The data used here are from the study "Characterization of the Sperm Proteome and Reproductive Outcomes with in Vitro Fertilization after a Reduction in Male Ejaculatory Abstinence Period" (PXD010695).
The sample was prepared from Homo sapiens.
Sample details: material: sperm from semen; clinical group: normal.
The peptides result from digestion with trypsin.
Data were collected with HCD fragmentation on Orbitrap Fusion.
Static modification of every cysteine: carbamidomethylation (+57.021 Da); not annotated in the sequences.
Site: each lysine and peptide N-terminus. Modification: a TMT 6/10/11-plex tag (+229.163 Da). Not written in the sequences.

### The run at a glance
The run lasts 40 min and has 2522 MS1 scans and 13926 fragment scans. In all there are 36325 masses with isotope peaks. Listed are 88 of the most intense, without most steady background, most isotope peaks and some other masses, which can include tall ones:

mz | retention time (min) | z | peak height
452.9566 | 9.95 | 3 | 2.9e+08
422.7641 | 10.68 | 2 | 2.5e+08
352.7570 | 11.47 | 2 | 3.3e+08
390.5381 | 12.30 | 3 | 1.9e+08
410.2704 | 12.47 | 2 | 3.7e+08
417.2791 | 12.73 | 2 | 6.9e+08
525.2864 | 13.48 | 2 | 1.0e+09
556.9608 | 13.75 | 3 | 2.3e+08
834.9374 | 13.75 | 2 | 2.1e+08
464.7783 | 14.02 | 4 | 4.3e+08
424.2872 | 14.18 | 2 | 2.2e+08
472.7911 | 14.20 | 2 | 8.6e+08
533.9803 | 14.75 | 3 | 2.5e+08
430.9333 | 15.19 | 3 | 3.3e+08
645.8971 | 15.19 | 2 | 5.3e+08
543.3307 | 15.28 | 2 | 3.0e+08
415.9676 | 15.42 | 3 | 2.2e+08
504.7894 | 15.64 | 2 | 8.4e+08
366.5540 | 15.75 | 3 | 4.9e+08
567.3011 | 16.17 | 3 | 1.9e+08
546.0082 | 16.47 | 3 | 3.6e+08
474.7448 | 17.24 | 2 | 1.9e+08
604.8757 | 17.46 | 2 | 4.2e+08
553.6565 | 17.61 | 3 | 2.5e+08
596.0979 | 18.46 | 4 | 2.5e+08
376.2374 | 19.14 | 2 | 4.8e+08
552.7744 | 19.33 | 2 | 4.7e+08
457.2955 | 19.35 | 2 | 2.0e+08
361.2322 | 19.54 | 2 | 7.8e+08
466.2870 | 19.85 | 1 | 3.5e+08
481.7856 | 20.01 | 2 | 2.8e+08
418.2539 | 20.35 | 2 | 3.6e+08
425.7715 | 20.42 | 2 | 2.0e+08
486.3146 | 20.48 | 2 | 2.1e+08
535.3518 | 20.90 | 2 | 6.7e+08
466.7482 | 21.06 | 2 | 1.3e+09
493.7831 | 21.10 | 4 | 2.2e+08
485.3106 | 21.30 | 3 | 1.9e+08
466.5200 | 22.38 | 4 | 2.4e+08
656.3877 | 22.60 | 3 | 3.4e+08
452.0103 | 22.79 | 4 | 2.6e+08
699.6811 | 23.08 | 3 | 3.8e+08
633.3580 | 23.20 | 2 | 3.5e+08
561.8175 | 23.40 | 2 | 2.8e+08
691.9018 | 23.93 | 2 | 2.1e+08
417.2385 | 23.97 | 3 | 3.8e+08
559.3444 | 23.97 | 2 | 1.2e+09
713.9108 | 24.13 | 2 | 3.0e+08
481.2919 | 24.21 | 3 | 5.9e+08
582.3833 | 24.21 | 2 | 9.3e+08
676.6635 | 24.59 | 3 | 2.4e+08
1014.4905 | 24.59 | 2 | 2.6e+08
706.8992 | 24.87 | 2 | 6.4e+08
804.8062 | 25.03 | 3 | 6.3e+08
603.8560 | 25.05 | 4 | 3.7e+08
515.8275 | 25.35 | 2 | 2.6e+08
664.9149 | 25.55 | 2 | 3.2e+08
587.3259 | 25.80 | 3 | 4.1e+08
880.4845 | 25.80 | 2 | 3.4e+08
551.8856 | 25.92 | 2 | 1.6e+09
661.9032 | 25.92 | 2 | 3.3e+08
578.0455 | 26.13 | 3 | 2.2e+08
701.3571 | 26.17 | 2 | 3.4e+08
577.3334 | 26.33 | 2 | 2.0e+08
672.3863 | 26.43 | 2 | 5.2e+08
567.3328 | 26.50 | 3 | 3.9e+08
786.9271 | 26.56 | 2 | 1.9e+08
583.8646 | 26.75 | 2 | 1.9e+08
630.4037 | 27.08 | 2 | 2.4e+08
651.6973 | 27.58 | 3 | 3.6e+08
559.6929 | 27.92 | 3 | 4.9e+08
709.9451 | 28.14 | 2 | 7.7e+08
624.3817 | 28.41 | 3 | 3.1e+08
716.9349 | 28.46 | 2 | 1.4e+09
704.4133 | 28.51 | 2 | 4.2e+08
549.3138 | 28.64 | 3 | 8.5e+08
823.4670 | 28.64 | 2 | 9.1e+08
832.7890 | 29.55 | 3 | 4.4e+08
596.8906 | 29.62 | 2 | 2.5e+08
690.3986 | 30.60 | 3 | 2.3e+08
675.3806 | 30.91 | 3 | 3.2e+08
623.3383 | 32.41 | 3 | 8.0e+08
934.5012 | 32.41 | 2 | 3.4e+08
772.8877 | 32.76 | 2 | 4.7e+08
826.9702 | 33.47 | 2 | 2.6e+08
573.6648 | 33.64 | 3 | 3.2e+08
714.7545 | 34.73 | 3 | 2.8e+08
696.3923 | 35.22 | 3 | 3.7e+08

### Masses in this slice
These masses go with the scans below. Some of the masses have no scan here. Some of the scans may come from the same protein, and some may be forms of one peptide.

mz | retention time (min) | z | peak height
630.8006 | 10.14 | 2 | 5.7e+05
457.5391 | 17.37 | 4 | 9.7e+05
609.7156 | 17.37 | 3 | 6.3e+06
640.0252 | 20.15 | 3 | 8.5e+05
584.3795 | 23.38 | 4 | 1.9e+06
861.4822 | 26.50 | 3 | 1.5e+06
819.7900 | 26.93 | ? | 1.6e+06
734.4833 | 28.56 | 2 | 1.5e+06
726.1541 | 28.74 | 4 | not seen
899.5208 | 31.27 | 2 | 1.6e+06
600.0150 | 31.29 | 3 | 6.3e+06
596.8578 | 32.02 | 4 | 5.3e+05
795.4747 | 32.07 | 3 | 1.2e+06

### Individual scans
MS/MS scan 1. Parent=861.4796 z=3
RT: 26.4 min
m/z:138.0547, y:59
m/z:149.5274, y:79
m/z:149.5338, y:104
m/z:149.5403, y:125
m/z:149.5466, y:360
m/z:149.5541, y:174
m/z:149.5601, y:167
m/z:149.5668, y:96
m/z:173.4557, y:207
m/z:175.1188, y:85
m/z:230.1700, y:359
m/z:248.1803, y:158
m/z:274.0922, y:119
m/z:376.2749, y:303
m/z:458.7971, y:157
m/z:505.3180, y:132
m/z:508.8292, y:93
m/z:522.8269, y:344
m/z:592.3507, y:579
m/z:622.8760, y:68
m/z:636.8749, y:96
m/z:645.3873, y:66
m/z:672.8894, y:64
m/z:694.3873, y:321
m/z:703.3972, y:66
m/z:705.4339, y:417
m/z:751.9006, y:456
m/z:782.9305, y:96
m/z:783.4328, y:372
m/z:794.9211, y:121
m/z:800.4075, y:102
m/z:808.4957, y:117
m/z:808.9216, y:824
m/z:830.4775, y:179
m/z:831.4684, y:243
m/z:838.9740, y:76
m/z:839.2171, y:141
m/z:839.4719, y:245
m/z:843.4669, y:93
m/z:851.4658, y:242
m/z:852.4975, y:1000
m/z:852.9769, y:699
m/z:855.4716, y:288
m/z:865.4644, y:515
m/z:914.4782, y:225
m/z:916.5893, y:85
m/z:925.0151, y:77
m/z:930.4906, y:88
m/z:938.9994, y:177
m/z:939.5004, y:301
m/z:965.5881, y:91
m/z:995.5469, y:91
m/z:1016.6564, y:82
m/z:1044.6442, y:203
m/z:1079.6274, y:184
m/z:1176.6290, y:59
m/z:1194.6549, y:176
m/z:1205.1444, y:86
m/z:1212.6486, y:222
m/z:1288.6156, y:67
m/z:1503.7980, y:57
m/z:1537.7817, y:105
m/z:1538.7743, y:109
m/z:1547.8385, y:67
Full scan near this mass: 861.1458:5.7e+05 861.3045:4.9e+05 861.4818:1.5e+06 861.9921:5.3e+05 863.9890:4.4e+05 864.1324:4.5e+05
Assigned peaks: 230.1700 [whole tag], 376.2749 [y1], 458.7971 [b4(2+)], 505.3180 [y2], 522.8269 [b5(2+)], 592.3507 [y3], 636.8749 [b7(2+)], 694.3873 [b8(2+)], 705.4339 [y4], 751.9006 [b9(2+)], 800.4075 [b10-NH3(2+)], 808.9216 [b10(2+)], 852.4975 [y5], 855.4716 [parent-NH3(3+)], 865.4644 [b11(2+)], 916.5893 [b4], 930.4906 [b12-NH3(2+)], 938.9994 [b12(2+)], 939.5004 [b12(2+)+i], 965.5881 [y6], 995.5469 [b13(2+)], 1016.6564 [a5], 1044.6442 [b5], 1079.6274 [y7], 1194.6549 [y8], 1537.7817 [y11], 1538.7743 [y11+i]
Peptide candidates: {"SLKEQPMDDNIFISEK at M+1": "high"}

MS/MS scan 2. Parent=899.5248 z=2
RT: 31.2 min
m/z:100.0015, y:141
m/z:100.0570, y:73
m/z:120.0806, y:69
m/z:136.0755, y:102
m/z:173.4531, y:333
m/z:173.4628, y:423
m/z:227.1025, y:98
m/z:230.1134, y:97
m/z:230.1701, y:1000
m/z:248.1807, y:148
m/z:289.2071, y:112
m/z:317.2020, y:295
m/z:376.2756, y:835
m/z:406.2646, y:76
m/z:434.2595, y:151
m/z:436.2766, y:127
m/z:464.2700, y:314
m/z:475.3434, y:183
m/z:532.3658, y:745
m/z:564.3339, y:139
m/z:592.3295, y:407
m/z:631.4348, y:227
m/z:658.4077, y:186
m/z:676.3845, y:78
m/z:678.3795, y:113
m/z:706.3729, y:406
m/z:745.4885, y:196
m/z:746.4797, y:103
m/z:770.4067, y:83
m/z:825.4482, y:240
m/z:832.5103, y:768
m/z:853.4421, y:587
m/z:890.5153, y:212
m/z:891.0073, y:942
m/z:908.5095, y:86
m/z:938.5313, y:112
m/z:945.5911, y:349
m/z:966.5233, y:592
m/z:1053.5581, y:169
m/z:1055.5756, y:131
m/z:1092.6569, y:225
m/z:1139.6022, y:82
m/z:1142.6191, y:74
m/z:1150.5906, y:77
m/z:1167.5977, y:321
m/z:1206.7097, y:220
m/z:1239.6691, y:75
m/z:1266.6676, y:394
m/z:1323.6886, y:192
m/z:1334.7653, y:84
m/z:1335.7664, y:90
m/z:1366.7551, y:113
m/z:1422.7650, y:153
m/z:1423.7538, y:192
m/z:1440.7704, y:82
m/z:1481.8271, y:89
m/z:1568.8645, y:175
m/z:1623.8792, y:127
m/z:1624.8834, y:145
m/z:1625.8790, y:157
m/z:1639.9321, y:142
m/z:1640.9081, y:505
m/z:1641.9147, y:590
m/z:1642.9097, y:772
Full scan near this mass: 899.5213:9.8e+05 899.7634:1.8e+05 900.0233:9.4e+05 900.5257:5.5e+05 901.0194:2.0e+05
Assigned peaks: 120.0806 [imm F], 230.1701 [whole tag], 289.2071 [a1], 317.2020 [b1], 376.2756 [y1], 436.2766 [a2], 464.2700 [b2], 475.3434 [y2], 532.3658 [y3], 564.3339 [a3], 592.3295 [b3], 631.4348 [y4], 678.3795 [a4], 706.3729 [b4], 825.4482 [a5], 832.5103 [y6], 853.4421 [b5], 890.5153 [parent-H2O(2+)], 891.0073 [parent-NH3(2+)], 938.5313 [a6], 945.5911 [y7], 966.5233 [b6], 1053.5581 [b7], 1092.6569 [y8], 1139.6022 [a8], 1167.5977 [b8], 1206.7097 [y9], 1266.6676 [b9], 1323.6886 [b10], 1334.7653 [y10], 1335.7664 [y10+i], 1422.7650 [b11], 1481.8271 [y11]
Peptide candidates: {"SFQNFISNVGVK": "fairly high"}
Another precursor seems to contribute: GFPTIYFSPANK (2+, m/z 900.51): 434.2595 [b2], 658.4077 [y4], 908.5095 [b6], 1055.5756 [b7], 1239.6691 [b9], 1366.7551 [y10]

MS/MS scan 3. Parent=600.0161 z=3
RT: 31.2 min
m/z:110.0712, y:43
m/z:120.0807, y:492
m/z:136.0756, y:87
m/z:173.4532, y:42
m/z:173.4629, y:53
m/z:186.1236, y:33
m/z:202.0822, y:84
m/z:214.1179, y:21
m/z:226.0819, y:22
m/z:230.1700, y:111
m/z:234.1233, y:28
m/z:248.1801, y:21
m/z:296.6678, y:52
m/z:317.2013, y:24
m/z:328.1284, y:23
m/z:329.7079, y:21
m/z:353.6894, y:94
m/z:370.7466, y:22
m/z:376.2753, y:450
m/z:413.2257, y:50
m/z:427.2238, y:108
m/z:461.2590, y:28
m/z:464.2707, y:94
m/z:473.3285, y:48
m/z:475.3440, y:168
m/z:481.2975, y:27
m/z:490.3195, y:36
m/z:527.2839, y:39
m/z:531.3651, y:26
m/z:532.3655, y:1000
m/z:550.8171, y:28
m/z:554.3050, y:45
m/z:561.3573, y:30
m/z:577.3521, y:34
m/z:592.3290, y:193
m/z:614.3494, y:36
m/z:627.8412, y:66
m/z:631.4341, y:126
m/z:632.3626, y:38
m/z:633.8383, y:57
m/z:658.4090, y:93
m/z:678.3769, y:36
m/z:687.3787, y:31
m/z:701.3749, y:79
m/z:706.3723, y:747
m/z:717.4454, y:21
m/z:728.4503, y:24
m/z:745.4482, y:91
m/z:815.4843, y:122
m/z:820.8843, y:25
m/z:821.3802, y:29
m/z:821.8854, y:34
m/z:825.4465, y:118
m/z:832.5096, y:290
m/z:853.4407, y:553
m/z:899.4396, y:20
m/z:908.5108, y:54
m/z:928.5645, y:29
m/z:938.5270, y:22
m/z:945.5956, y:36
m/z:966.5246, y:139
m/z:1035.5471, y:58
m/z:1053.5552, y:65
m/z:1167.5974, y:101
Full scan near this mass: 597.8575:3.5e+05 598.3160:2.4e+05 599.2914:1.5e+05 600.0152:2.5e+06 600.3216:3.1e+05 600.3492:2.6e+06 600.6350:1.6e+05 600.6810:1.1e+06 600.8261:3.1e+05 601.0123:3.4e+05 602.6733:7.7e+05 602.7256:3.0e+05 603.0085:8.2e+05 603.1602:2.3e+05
The same neutral mass as scan 2, at another charge and at about the same time. The peaks in common include scan 2's b7, b8, y1, y2, y3, y4, y6 and y7.
Assigned peaks: 120.0807 [imm F], 186.1236 [NV-CO internal], 202.0822 [SN internal], 214.1179 [NV internal], 230.1700 [whole tag], 317.2013 [b1], 376.2753 [y1], 464.2707 [b2], 475.3440 [y2], 532.3655 [y3], 592.3290 [b3], 631.4341 [y4], 678.3769 [a4], 706.3723 [b4], 728.4503 [y5-NH3], 815.4843 [y6-NH3], 825.4465 [a5], 832.5096 [y6], 853.4407 [b5], 928.5645 [y7-NH3], 938.5270 [a6], 945.5956 [y7], 966.5246 [b6], 1035.5471 [b7-H2O], 1053.5552 [b7], 1167.5974 [b8]
Peptide candidates: {"SFQNFISNVGVK": "high"}
Another precursor seems to contribute: GFPTIYFSPANK (3+, m/z 600.68): 490.3195 [y2], 561.3573 [y3], 632.3626 [b4], 658.4090 [y4], 745.4482 [b5], 908.5108 [b6]

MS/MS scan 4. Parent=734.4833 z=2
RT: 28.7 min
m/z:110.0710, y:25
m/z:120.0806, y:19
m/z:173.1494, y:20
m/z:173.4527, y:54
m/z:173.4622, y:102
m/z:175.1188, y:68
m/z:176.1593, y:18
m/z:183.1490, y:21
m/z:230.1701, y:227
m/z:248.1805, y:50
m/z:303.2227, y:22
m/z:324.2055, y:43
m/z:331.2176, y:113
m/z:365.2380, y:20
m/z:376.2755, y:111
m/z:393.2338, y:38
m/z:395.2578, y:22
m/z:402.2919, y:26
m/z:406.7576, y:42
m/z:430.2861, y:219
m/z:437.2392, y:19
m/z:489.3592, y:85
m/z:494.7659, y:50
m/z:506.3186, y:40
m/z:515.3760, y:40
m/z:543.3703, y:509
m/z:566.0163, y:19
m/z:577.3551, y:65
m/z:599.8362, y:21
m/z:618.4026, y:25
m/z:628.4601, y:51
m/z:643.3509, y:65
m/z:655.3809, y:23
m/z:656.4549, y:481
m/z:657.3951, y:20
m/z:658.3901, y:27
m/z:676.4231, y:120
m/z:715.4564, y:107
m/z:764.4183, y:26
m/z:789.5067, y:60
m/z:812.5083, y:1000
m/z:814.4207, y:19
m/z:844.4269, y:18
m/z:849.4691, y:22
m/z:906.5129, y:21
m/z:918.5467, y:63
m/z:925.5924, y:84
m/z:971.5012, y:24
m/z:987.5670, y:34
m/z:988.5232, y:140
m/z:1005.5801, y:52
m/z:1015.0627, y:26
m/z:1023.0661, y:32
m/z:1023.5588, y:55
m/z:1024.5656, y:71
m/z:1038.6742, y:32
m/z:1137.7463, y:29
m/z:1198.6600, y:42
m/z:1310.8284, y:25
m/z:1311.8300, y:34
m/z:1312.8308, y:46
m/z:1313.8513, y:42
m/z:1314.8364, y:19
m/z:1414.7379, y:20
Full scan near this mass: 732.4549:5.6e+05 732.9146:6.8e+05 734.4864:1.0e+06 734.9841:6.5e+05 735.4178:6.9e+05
Assigned peaks: 230.1701 [whole tag], 303.2227 [a1], 331.2176 [b1], 376.2755 [y1], 402.2919 [a2], 406.7576 [y5(2+)], 430.2861 [b2], 437.2392 [IPPE internal], 489.3592 [y2], 515.3760 [a3], 543.3703 [b3], 618.4026 [y3], 628.4601 [a4], 656.4549 [b4], 715.4564 [y4], 812.5083 [y5], 925.5924 [y6], 1038.6742 [y7], 1137.7463 [y8]
Peptide candidates: {"TVLIPPELK": "high"}
Another precursor seems to contribute: YLAVLESPIPEDKDR (3+, m/z 735.09): 175.1188 [y1], 506.3186 [b2], 577.3551 [b3], 676.4231 [b4], 789.5067 [b5], 918.5467 [b6], 988.5232 [y6], 1005.5801 [b7], 1198.6600 [y8], 1414.7379 [y10]

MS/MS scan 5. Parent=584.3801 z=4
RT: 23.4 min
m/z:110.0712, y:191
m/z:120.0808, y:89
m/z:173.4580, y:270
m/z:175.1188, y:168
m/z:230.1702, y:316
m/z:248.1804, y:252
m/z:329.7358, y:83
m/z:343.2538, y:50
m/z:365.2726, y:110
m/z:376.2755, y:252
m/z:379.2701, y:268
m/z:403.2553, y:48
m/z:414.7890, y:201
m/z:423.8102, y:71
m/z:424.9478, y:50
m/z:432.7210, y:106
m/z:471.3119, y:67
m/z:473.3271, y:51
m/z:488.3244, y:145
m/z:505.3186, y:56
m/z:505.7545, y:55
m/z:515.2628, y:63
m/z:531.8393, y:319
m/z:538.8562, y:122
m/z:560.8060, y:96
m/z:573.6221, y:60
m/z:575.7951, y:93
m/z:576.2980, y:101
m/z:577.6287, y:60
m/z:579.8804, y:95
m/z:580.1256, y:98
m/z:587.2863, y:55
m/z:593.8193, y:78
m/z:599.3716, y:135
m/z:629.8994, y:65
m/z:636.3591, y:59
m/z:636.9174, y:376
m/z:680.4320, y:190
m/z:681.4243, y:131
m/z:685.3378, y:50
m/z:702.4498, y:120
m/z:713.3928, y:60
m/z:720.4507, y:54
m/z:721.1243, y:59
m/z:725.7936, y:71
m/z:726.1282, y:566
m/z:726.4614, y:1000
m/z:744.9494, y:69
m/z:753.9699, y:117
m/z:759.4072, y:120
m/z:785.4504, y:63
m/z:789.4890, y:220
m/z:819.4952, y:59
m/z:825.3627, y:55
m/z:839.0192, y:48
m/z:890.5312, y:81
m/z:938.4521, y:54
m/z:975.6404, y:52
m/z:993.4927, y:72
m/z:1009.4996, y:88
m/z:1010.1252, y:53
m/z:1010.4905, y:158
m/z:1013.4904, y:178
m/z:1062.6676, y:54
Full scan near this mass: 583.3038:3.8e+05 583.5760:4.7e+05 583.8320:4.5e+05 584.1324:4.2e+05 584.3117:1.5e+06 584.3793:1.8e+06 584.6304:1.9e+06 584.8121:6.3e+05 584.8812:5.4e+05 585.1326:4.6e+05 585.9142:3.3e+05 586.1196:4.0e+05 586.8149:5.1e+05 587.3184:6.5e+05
Assigned peaks: 120.0808 [imm F], 230.1702 [whole tag], 329.7358 [b2(2+)], 376.2755 [y1], 379.2701 [b3(2+)], 414.7890 [b4(2+)], 423.8102 [y3(2+)], 424.9478 [y7(3+)], 488.3244 [b5(2+)], 531.8393 [b6(2+)], 538.8562 [y5(2+)], 579.8804 [parent-H2O(4+)], 580.1256 [parent-NH3(4+)], 629.8994 [b8(2+)], 636.9174 [y7(2+)], 680.4320 [b9(2+)], 744.9494 [b10(2+)], 753.9699 [y9(2+)], 789.4890 [y10(2+)], 839.0192 [y11(2+)], 975.6404 [b5], 1062.6676 [b6]
Peptide candidates: {"KAVAFSPVTELKK": "high"}

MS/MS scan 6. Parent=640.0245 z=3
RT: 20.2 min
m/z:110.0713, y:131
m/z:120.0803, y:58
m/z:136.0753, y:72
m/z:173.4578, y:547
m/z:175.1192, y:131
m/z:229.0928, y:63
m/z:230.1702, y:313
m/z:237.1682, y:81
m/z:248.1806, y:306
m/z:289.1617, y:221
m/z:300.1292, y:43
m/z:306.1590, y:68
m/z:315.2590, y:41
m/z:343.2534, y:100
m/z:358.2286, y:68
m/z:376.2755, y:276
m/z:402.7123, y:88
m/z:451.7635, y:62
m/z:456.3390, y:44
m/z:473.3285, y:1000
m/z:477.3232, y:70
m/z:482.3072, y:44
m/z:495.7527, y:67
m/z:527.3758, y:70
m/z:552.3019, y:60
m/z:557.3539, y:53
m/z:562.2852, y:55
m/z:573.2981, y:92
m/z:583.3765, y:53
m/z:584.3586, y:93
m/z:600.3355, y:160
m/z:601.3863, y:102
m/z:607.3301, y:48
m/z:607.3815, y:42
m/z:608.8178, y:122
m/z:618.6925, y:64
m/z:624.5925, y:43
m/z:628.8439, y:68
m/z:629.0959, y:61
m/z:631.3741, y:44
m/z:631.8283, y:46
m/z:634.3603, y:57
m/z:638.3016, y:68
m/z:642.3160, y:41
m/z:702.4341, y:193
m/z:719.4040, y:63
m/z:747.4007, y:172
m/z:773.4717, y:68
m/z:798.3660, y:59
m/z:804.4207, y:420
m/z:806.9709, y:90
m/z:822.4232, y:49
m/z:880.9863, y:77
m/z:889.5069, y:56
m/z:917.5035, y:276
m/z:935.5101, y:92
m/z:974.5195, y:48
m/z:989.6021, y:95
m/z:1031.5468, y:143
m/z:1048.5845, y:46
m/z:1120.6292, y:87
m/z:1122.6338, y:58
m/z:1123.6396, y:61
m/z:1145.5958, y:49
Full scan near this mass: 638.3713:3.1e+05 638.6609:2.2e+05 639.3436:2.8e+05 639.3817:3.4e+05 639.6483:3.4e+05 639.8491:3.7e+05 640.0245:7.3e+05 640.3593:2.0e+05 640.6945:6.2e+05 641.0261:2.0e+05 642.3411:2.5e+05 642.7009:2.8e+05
Assigned peaks: 120.0803 [imm F], 229.0928 [NN internal], 230.1702 [whole tag], 237.1682 [y2(2+)], 300.1292 [NNA internal], 358.2286 [b1], 376.2755 [y1], 473.3285 [y2], 583.3765 [y3-H2O], 584.3586 [y3-NH3], 600.3355 [b3], 601.3863 [y3], 702.4341 [y4], 719.4040 [a4], 747.4007 [b4], 773.4717 [y5], 804.4207 [b5], 889.5069 [a6], 917.5035 [b6], 1031.5468 [b7], 1145.5958 [b8]
Peptide candidates: {"QQNFGLNNATQPK": "high"}

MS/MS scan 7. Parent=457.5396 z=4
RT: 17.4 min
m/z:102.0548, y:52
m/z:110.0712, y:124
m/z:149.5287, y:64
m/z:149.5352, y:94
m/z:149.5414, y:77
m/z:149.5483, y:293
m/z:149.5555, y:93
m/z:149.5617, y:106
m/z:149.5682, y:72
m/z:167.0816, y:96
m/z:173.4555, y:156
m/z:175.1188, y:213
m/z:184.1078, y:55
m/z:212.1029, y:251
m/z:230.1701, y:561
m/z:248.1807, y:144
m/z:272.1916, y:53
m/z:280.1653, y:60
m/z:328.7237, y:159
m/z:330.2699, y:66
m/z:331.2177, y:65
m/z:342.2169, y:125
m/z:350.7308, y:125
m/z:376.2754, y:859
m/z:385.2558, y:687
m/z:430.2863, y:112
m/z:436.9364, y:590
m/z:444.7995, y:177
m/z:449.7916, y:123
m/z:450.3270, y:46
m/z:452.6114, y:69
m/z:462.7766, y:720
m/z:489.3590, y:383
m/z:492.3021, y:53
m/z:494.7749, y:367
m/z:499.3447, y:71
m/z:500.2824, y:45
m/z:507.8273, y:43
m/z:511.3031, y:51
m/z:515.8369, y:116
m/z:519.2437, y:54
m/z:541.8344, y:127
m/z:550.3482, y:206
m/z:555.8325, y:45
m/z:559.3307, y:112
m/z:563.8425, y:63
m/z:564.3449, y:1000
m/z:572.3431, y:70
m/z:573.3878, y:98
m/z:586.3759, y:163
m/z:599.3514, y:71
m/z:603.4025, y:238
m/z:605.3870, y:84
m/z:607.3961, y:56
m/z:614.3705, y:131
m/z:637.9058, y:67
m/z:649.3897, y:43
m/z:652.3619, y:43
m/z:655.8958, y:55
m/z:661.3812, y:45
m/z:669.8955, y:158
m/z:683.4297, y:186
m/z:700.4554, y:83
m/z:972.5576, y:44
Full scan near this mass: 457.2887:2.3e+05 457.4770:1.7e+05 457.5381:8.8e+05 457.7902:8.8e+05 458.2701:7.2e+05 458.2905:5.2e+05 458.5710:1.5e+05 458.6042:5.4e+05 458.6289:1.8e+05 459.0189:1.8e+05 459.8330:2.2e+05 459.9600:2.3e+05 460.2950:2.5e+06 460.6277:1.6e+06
Assigned peaks: 102.0548 [imm E], 230.1701 [whole tag], 331.2177 [b1], 342.2169 [y4-NH3(2+)], 350.7308 [y4(2+)], 376.2754 [y1], 430.2863 [b2], 449.7916 [b4-H2O(2+)], 489.3590 [y2], 555.8325 [b6-NH3(2+)], 559.3307 [b3], 564.3449 [b6(2+)], 586.3759 [y3-NH3], 603.4025 [y3], 661.3812 [b8-NH3(2+)], 669.8955 [b8(2+)], 683.4297 [y4-NH3], 700.4554 [y4]
Peptide candidates: {"TVEKPNPNIK": "high"}

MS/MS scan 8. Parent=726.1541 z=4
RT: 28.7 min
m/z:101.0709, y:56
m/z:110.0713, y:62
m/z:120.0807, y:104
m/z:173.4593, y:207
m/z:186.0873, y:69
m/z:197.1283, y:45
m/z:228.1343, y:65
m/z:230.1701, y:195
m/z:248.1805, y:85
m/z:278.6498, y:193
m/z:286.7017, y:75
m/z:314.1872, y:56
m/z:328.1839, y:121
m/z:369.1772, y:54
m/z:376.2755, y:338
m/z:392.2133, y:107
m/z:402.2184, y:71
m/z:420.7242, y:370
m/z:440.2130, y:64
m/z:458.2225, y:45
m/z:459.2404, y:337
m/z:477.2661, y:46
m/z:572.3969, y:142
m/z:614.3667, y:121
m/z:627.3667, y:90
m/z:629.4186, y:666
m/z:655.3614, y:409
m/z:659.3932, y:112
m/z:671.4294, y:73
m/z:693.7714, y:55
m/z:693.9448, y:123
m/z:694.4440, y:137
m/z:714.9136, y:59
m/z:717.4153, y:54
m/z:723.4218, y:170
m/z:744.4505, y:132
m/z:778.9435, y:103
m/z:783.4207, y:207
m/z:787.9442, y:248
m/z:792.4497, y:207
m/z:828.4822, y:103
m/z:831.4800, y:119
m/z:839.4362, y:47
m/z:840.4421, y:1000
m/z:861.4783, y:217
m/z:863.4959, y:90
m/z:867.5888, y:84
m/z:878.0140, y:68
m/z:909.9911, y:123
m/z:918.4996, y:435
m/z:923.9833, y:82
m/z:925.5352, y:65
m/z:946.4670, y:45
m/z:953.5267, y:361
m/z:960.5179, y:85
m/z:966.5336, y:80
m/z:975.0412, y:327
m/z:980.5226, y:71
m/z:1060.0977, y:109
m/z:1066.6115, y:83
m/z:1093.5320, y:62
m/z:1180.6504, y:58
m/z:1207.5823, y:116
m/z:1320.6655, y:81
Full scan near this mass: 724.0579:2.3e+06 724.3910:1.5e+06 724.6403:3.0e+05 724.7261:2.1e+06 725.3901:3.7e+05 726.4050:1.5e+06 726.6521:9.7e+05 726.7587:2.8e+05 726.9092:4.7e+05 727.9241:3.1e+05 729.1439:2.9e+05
Assigned peaks: 101.0709 [imm Q], 120.0807 [imm F], 186.0873 [QG internal], 197.1283 [PV internal], 228.1343 [VQ internal], 230.1701 [whole tag], 286.7017 [y3(2+)], 369.1772 [DGPV internal], 376.2755 [y1], 402.2184 [b2], 459.2404 [b3], 572.3969 [y3], 627.3667 [a5], 629.4186 [y4], 655.3614 [b5], 659.3932 [y8(2+)], 714.9136 [y9-NH3(2+)], 723.4218 [y9(2+)], 744.4505 [y5], 778.9435 [y10-H2O(2+)], 783.4207 [b6], 787.9442 [y10(2+)], 831.4800 [y6], 840.4421 [b7], 861.4783 [y11(2+)], 909.9911 [y12-NH3(2+)], 918.4996 [y12(2+)], 925.5352 [a8], 953.5267 [b8], 960.5179 [y7], 966.5336 [y13-NH3(2+)], 975.0412 [y13(2+)], 1060.0977 [y15(2+)], 1066.6115 [b9], 1180.6504 [b10]
Peptide candidates: {"GDGPVQGIINFEQKESN[Deamidated]GPVK": "high"}

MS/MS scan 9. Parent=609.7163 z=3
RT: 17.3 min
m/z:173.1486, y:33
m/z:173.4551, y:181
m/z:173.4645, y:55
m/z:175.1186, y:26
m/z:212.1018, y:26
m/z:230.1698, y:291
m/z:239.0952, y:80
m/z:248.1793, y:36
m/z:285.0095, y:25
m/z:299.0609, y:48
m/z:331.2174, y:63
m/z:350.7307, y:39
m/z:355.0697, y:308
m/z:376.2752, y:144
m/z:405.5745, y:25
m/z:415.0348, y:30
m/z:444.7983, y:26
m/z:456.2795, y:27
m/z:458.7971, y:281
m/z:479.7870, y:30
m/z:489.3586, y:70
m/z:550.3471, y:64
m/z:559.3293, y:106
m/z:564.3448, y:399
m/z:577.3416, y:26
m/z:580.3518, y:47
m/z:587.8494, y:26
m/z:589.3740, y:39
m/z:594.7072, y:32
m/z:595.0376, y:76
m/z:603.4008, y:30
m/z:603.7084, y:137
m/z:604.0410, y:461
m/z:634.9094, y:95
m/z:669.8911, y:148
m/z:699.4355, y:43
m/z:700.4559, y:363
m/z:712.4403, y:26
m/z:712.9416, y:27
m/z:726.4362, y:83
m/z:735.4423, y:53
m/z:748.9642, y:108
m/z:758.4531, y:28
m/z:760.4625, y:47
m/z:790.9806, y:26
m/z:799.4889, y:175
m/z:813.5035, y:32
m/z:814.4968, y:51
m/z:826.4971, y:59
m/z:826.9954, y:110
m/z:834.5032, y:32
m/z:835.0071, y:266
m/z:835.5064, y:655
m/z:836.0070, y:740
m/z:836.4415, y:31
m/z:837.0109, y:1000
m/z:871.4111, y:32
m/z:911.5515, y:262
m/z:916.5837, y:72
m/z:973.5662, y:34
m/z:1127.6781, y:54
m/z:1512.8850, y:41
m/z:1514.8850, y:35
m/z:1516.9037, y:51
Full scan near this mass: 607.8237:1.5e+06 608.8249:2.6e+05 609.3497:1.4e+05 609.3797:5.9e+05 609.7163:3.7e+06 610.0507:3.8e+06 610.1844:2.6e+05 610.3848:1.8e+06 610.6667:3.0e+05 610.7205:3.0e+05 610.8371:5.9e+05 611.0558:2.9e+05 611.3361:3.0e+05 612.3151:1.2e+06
Same neutral mass as scan 7, at another charge and at about the same time. Recurring here: that scan's b3, b6(2+), b8(2+), y1, y2, y3, y4 and y4(2+).
Assigned peaks: 230.1698 [whole tag], 331.2174 [b1], 350.7307 [y4(2+)], 376.2752 [y1], 456.2795 [y6(2+)], 458.7971 [b4(2+)], 489.3586 [y2], 559.3293 [b3], 564.3448 [b6(2+)], 603.4008 [y3], 603.7084 [parent-H2O(3+)], 604.0410 [parent-NH3(3+)], 634.9094 [y7(2+)], 669.8911 [b8(2+)], 699.4355 [y8(2+)], 700.4559 [y4], 726.4362 [b9(2+)], 748.9642 [y9(2+)], 814.4968 [y5], 911.5515 [y6], 916.5837 [b4], 1127.6781 [b6]
Peptide candidates: {"TVEKPNPNIK": "high"}

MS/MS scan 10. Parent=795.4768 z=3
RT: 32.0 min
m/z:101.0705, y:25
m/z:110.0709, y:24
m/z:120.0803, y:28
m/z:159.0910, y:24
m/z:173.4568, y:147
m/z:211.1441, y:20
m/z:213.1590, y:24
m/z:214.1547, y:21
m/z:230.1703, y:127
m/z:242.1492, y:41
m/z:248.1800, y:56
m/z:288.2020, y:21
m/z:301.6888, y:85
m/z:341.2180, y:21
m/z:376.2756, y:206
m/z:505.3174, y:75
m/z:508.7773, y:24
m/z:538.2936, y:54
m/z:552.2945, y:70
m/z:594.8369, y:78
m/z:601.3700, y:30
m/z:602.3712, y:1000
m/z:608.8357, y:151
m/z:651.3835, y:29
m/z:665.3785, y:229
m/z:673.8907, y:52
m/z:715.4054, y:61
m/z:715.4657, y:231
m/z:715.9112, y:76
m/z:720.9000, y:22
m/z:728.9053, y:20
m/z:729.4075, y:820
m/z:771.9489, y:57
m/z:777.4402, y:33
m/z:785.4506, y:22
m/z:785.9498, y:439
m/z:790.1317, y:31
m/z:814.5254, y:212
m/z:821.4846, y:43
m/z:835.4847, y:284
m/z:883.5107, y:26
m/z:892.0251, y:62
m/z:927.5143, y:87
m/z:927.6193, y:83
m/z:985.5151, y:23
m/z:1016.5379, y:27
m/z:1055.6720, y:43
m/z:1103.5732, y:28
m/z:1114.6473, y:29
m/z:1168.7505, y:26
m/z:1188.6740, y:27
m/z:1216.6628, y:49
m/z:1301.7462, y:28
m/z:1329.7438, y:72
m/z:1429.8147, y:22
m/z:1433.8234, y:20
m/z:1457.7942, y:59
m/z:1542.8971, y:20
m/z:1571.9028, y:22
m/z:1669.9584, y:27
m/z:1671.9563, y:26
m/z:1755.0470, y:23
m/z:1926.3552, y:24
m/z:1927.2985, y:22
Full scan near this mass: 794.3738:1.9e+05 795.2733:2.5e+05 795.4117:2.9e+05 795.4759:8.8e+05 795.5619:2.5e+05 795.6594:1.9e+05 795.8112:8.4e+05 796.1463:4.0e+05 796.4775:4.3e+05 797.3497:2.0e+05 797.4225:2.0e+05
Assigned peaks: 101.0705 [imm Q], 120.0803 [imm F], 211.1441 [IP internal], 213.1590 [IV internal], 214.1547 [LQ-CO internal], 230.1703 [whole tag], 242.1492 [LQ internal], 301.6888 [y3(2+)], 341.2180 [QIV internal], 376.2756 [y1], 505.3174 [y2], 508.7773 [b7(2+)], 552.2945 [b8(2+)], 602.3712 [y3], 608.8357 [b9(2+)], 665.3785 [b10(2+)], 720.9000 [b11-NH3(2+)], 729.4075 [b11(2+)], 777.4402 [b12-NH3(2+)], 785.9498 [b12(2+)], 814.5254 [y5], 835.4847 [b13(2+)], 883.5107 [b14-NH3(2+)], 892.0251 [b14(2+)], 1016.5379 [b7], 1055.6720 [y7], 1103.5732 [b8], 1168.7505 [y8], 1188.6740 [a9], 1216.6628 [b9], 1301.7462 [a10], 1329.7438 [b10], 1429.8147 [a11], 1457.7942 [b11], 1669.9584 [b13]
Peptide candidates: {"SRPGFQNSLLQIVIPEK": "high"}

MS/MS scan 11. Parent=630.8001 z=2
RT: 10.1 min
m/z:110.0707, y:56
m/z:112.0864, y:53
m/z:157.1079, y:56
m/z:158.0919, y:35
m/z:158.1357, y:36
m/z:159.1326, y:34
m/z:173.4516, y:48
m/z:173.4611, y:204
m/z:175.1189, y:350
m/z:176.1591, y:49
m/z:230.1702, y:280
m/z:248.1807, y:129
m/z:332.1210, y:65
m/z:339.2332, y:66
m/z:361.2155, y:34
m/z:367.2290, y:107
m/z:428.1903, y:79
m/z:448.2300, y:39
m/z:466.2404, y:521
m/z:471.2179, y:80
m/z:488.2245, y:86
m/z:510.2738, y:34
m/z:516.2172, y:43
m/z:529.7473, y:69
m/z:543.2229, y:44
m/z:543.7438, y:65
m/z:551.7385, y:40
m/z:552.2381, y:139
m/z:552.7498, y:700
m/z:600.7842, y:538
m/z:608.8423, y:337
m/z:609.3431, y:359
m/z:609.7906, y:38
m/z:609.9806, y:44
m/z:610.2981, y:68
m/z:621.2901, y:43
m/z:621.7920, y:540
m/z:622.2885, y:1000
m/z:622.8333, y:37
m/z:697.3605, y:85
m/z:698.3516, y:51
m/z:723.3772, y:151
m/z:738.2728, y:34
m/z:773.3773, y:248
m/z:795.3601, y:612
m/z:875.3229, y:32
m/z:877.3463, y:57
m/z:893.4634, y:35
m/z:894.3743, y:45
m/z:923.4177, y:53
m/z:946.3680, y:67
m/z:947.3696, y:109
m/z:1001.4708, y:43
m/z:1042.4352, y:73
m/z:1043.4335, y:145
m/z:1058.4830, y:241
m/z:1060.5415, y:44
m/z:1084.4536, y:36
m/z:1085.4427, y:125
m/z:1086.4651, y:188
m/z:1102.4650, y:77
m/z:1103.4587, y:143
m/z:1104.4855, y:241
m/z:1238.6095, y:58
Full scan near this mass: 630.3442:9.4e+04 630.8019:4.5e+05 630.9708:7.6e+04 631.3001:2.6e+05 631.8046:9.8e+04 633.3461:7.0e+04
Assigned peaks: 110.0707 [imm H], 112.0864 [imm R-NH3], 157.1079 [y1-H2O], 158.0919 [y1-NH3], 175.1189 [y1], 230.1702 [whole tag], 339.2332 [a1], 367.2290 [b1], 448.2300 [y3-H2O], 466.2404 [y3], 543.7438 [b7(2+)], 621.7920 [parent-H2O(2+)], 622.2885 [parent-NH3(2+)], 795.3601 [b5], 877.3463 [y7-NH3], 894.3743 [y7], 923.4177 [b6]
Peptide candidates: {"HAYGDQYR, carrying a sodium ion in place of a proton (+21.982 Da) at an undetermined site": "fairly high"}

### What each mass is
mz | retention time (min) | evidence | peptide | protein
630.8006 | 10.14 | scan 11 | HAYGDQYR plus a sodium ion in place of a proton (+21.982 Da), site not determined | IDH1
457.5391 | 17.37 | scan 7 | TVEKPNPNIK | DNAI4
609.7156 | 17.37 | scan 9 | TVEKPNPNIK | DNAI4
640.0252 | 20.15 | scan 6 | QQNFGLNNATQPK | DNAI4
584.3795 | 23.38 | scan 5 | KAVAFSPVTELKK | PFKL
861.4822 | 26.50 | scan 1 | SLKEQPMDDNIFISEK at M+1 | ADAM32
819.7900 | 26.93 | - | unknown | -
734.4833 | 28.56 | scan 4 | TVLIPPELK | DNAI4
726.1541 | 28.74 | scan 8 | GDGPVQGIINFEQKESN[Deamidated]GPVK | SOD1
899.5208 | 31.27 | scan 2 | SFQNFISNVGVK | ADAM32
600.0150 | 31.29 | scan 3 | SFQNFISNVGVK | ADAM32
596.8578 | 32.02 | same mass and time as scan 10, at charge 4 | SRPGFQNSLLQIVIPEK | ADAM32
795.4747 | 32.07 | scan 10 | SRPGFQNSLLQIVIPEK | ADAM32

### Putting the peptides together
- Scans 1, 2, 3 and 10: 3 peptides of Disintegrin and metalloproteinase domain-containing protein 32 (ADAM32, Q8TC27). These scans cover residues 17-33, 160-175 and 366-377 of its 787 residues.
- Scans 4, 6, 7 and 9: 3 peptides of Dynein axonemal intermediate chain 4 (DNAI4, Q5VTH9). These scans cover residues 52-64 and 94-112 of its 848 residues.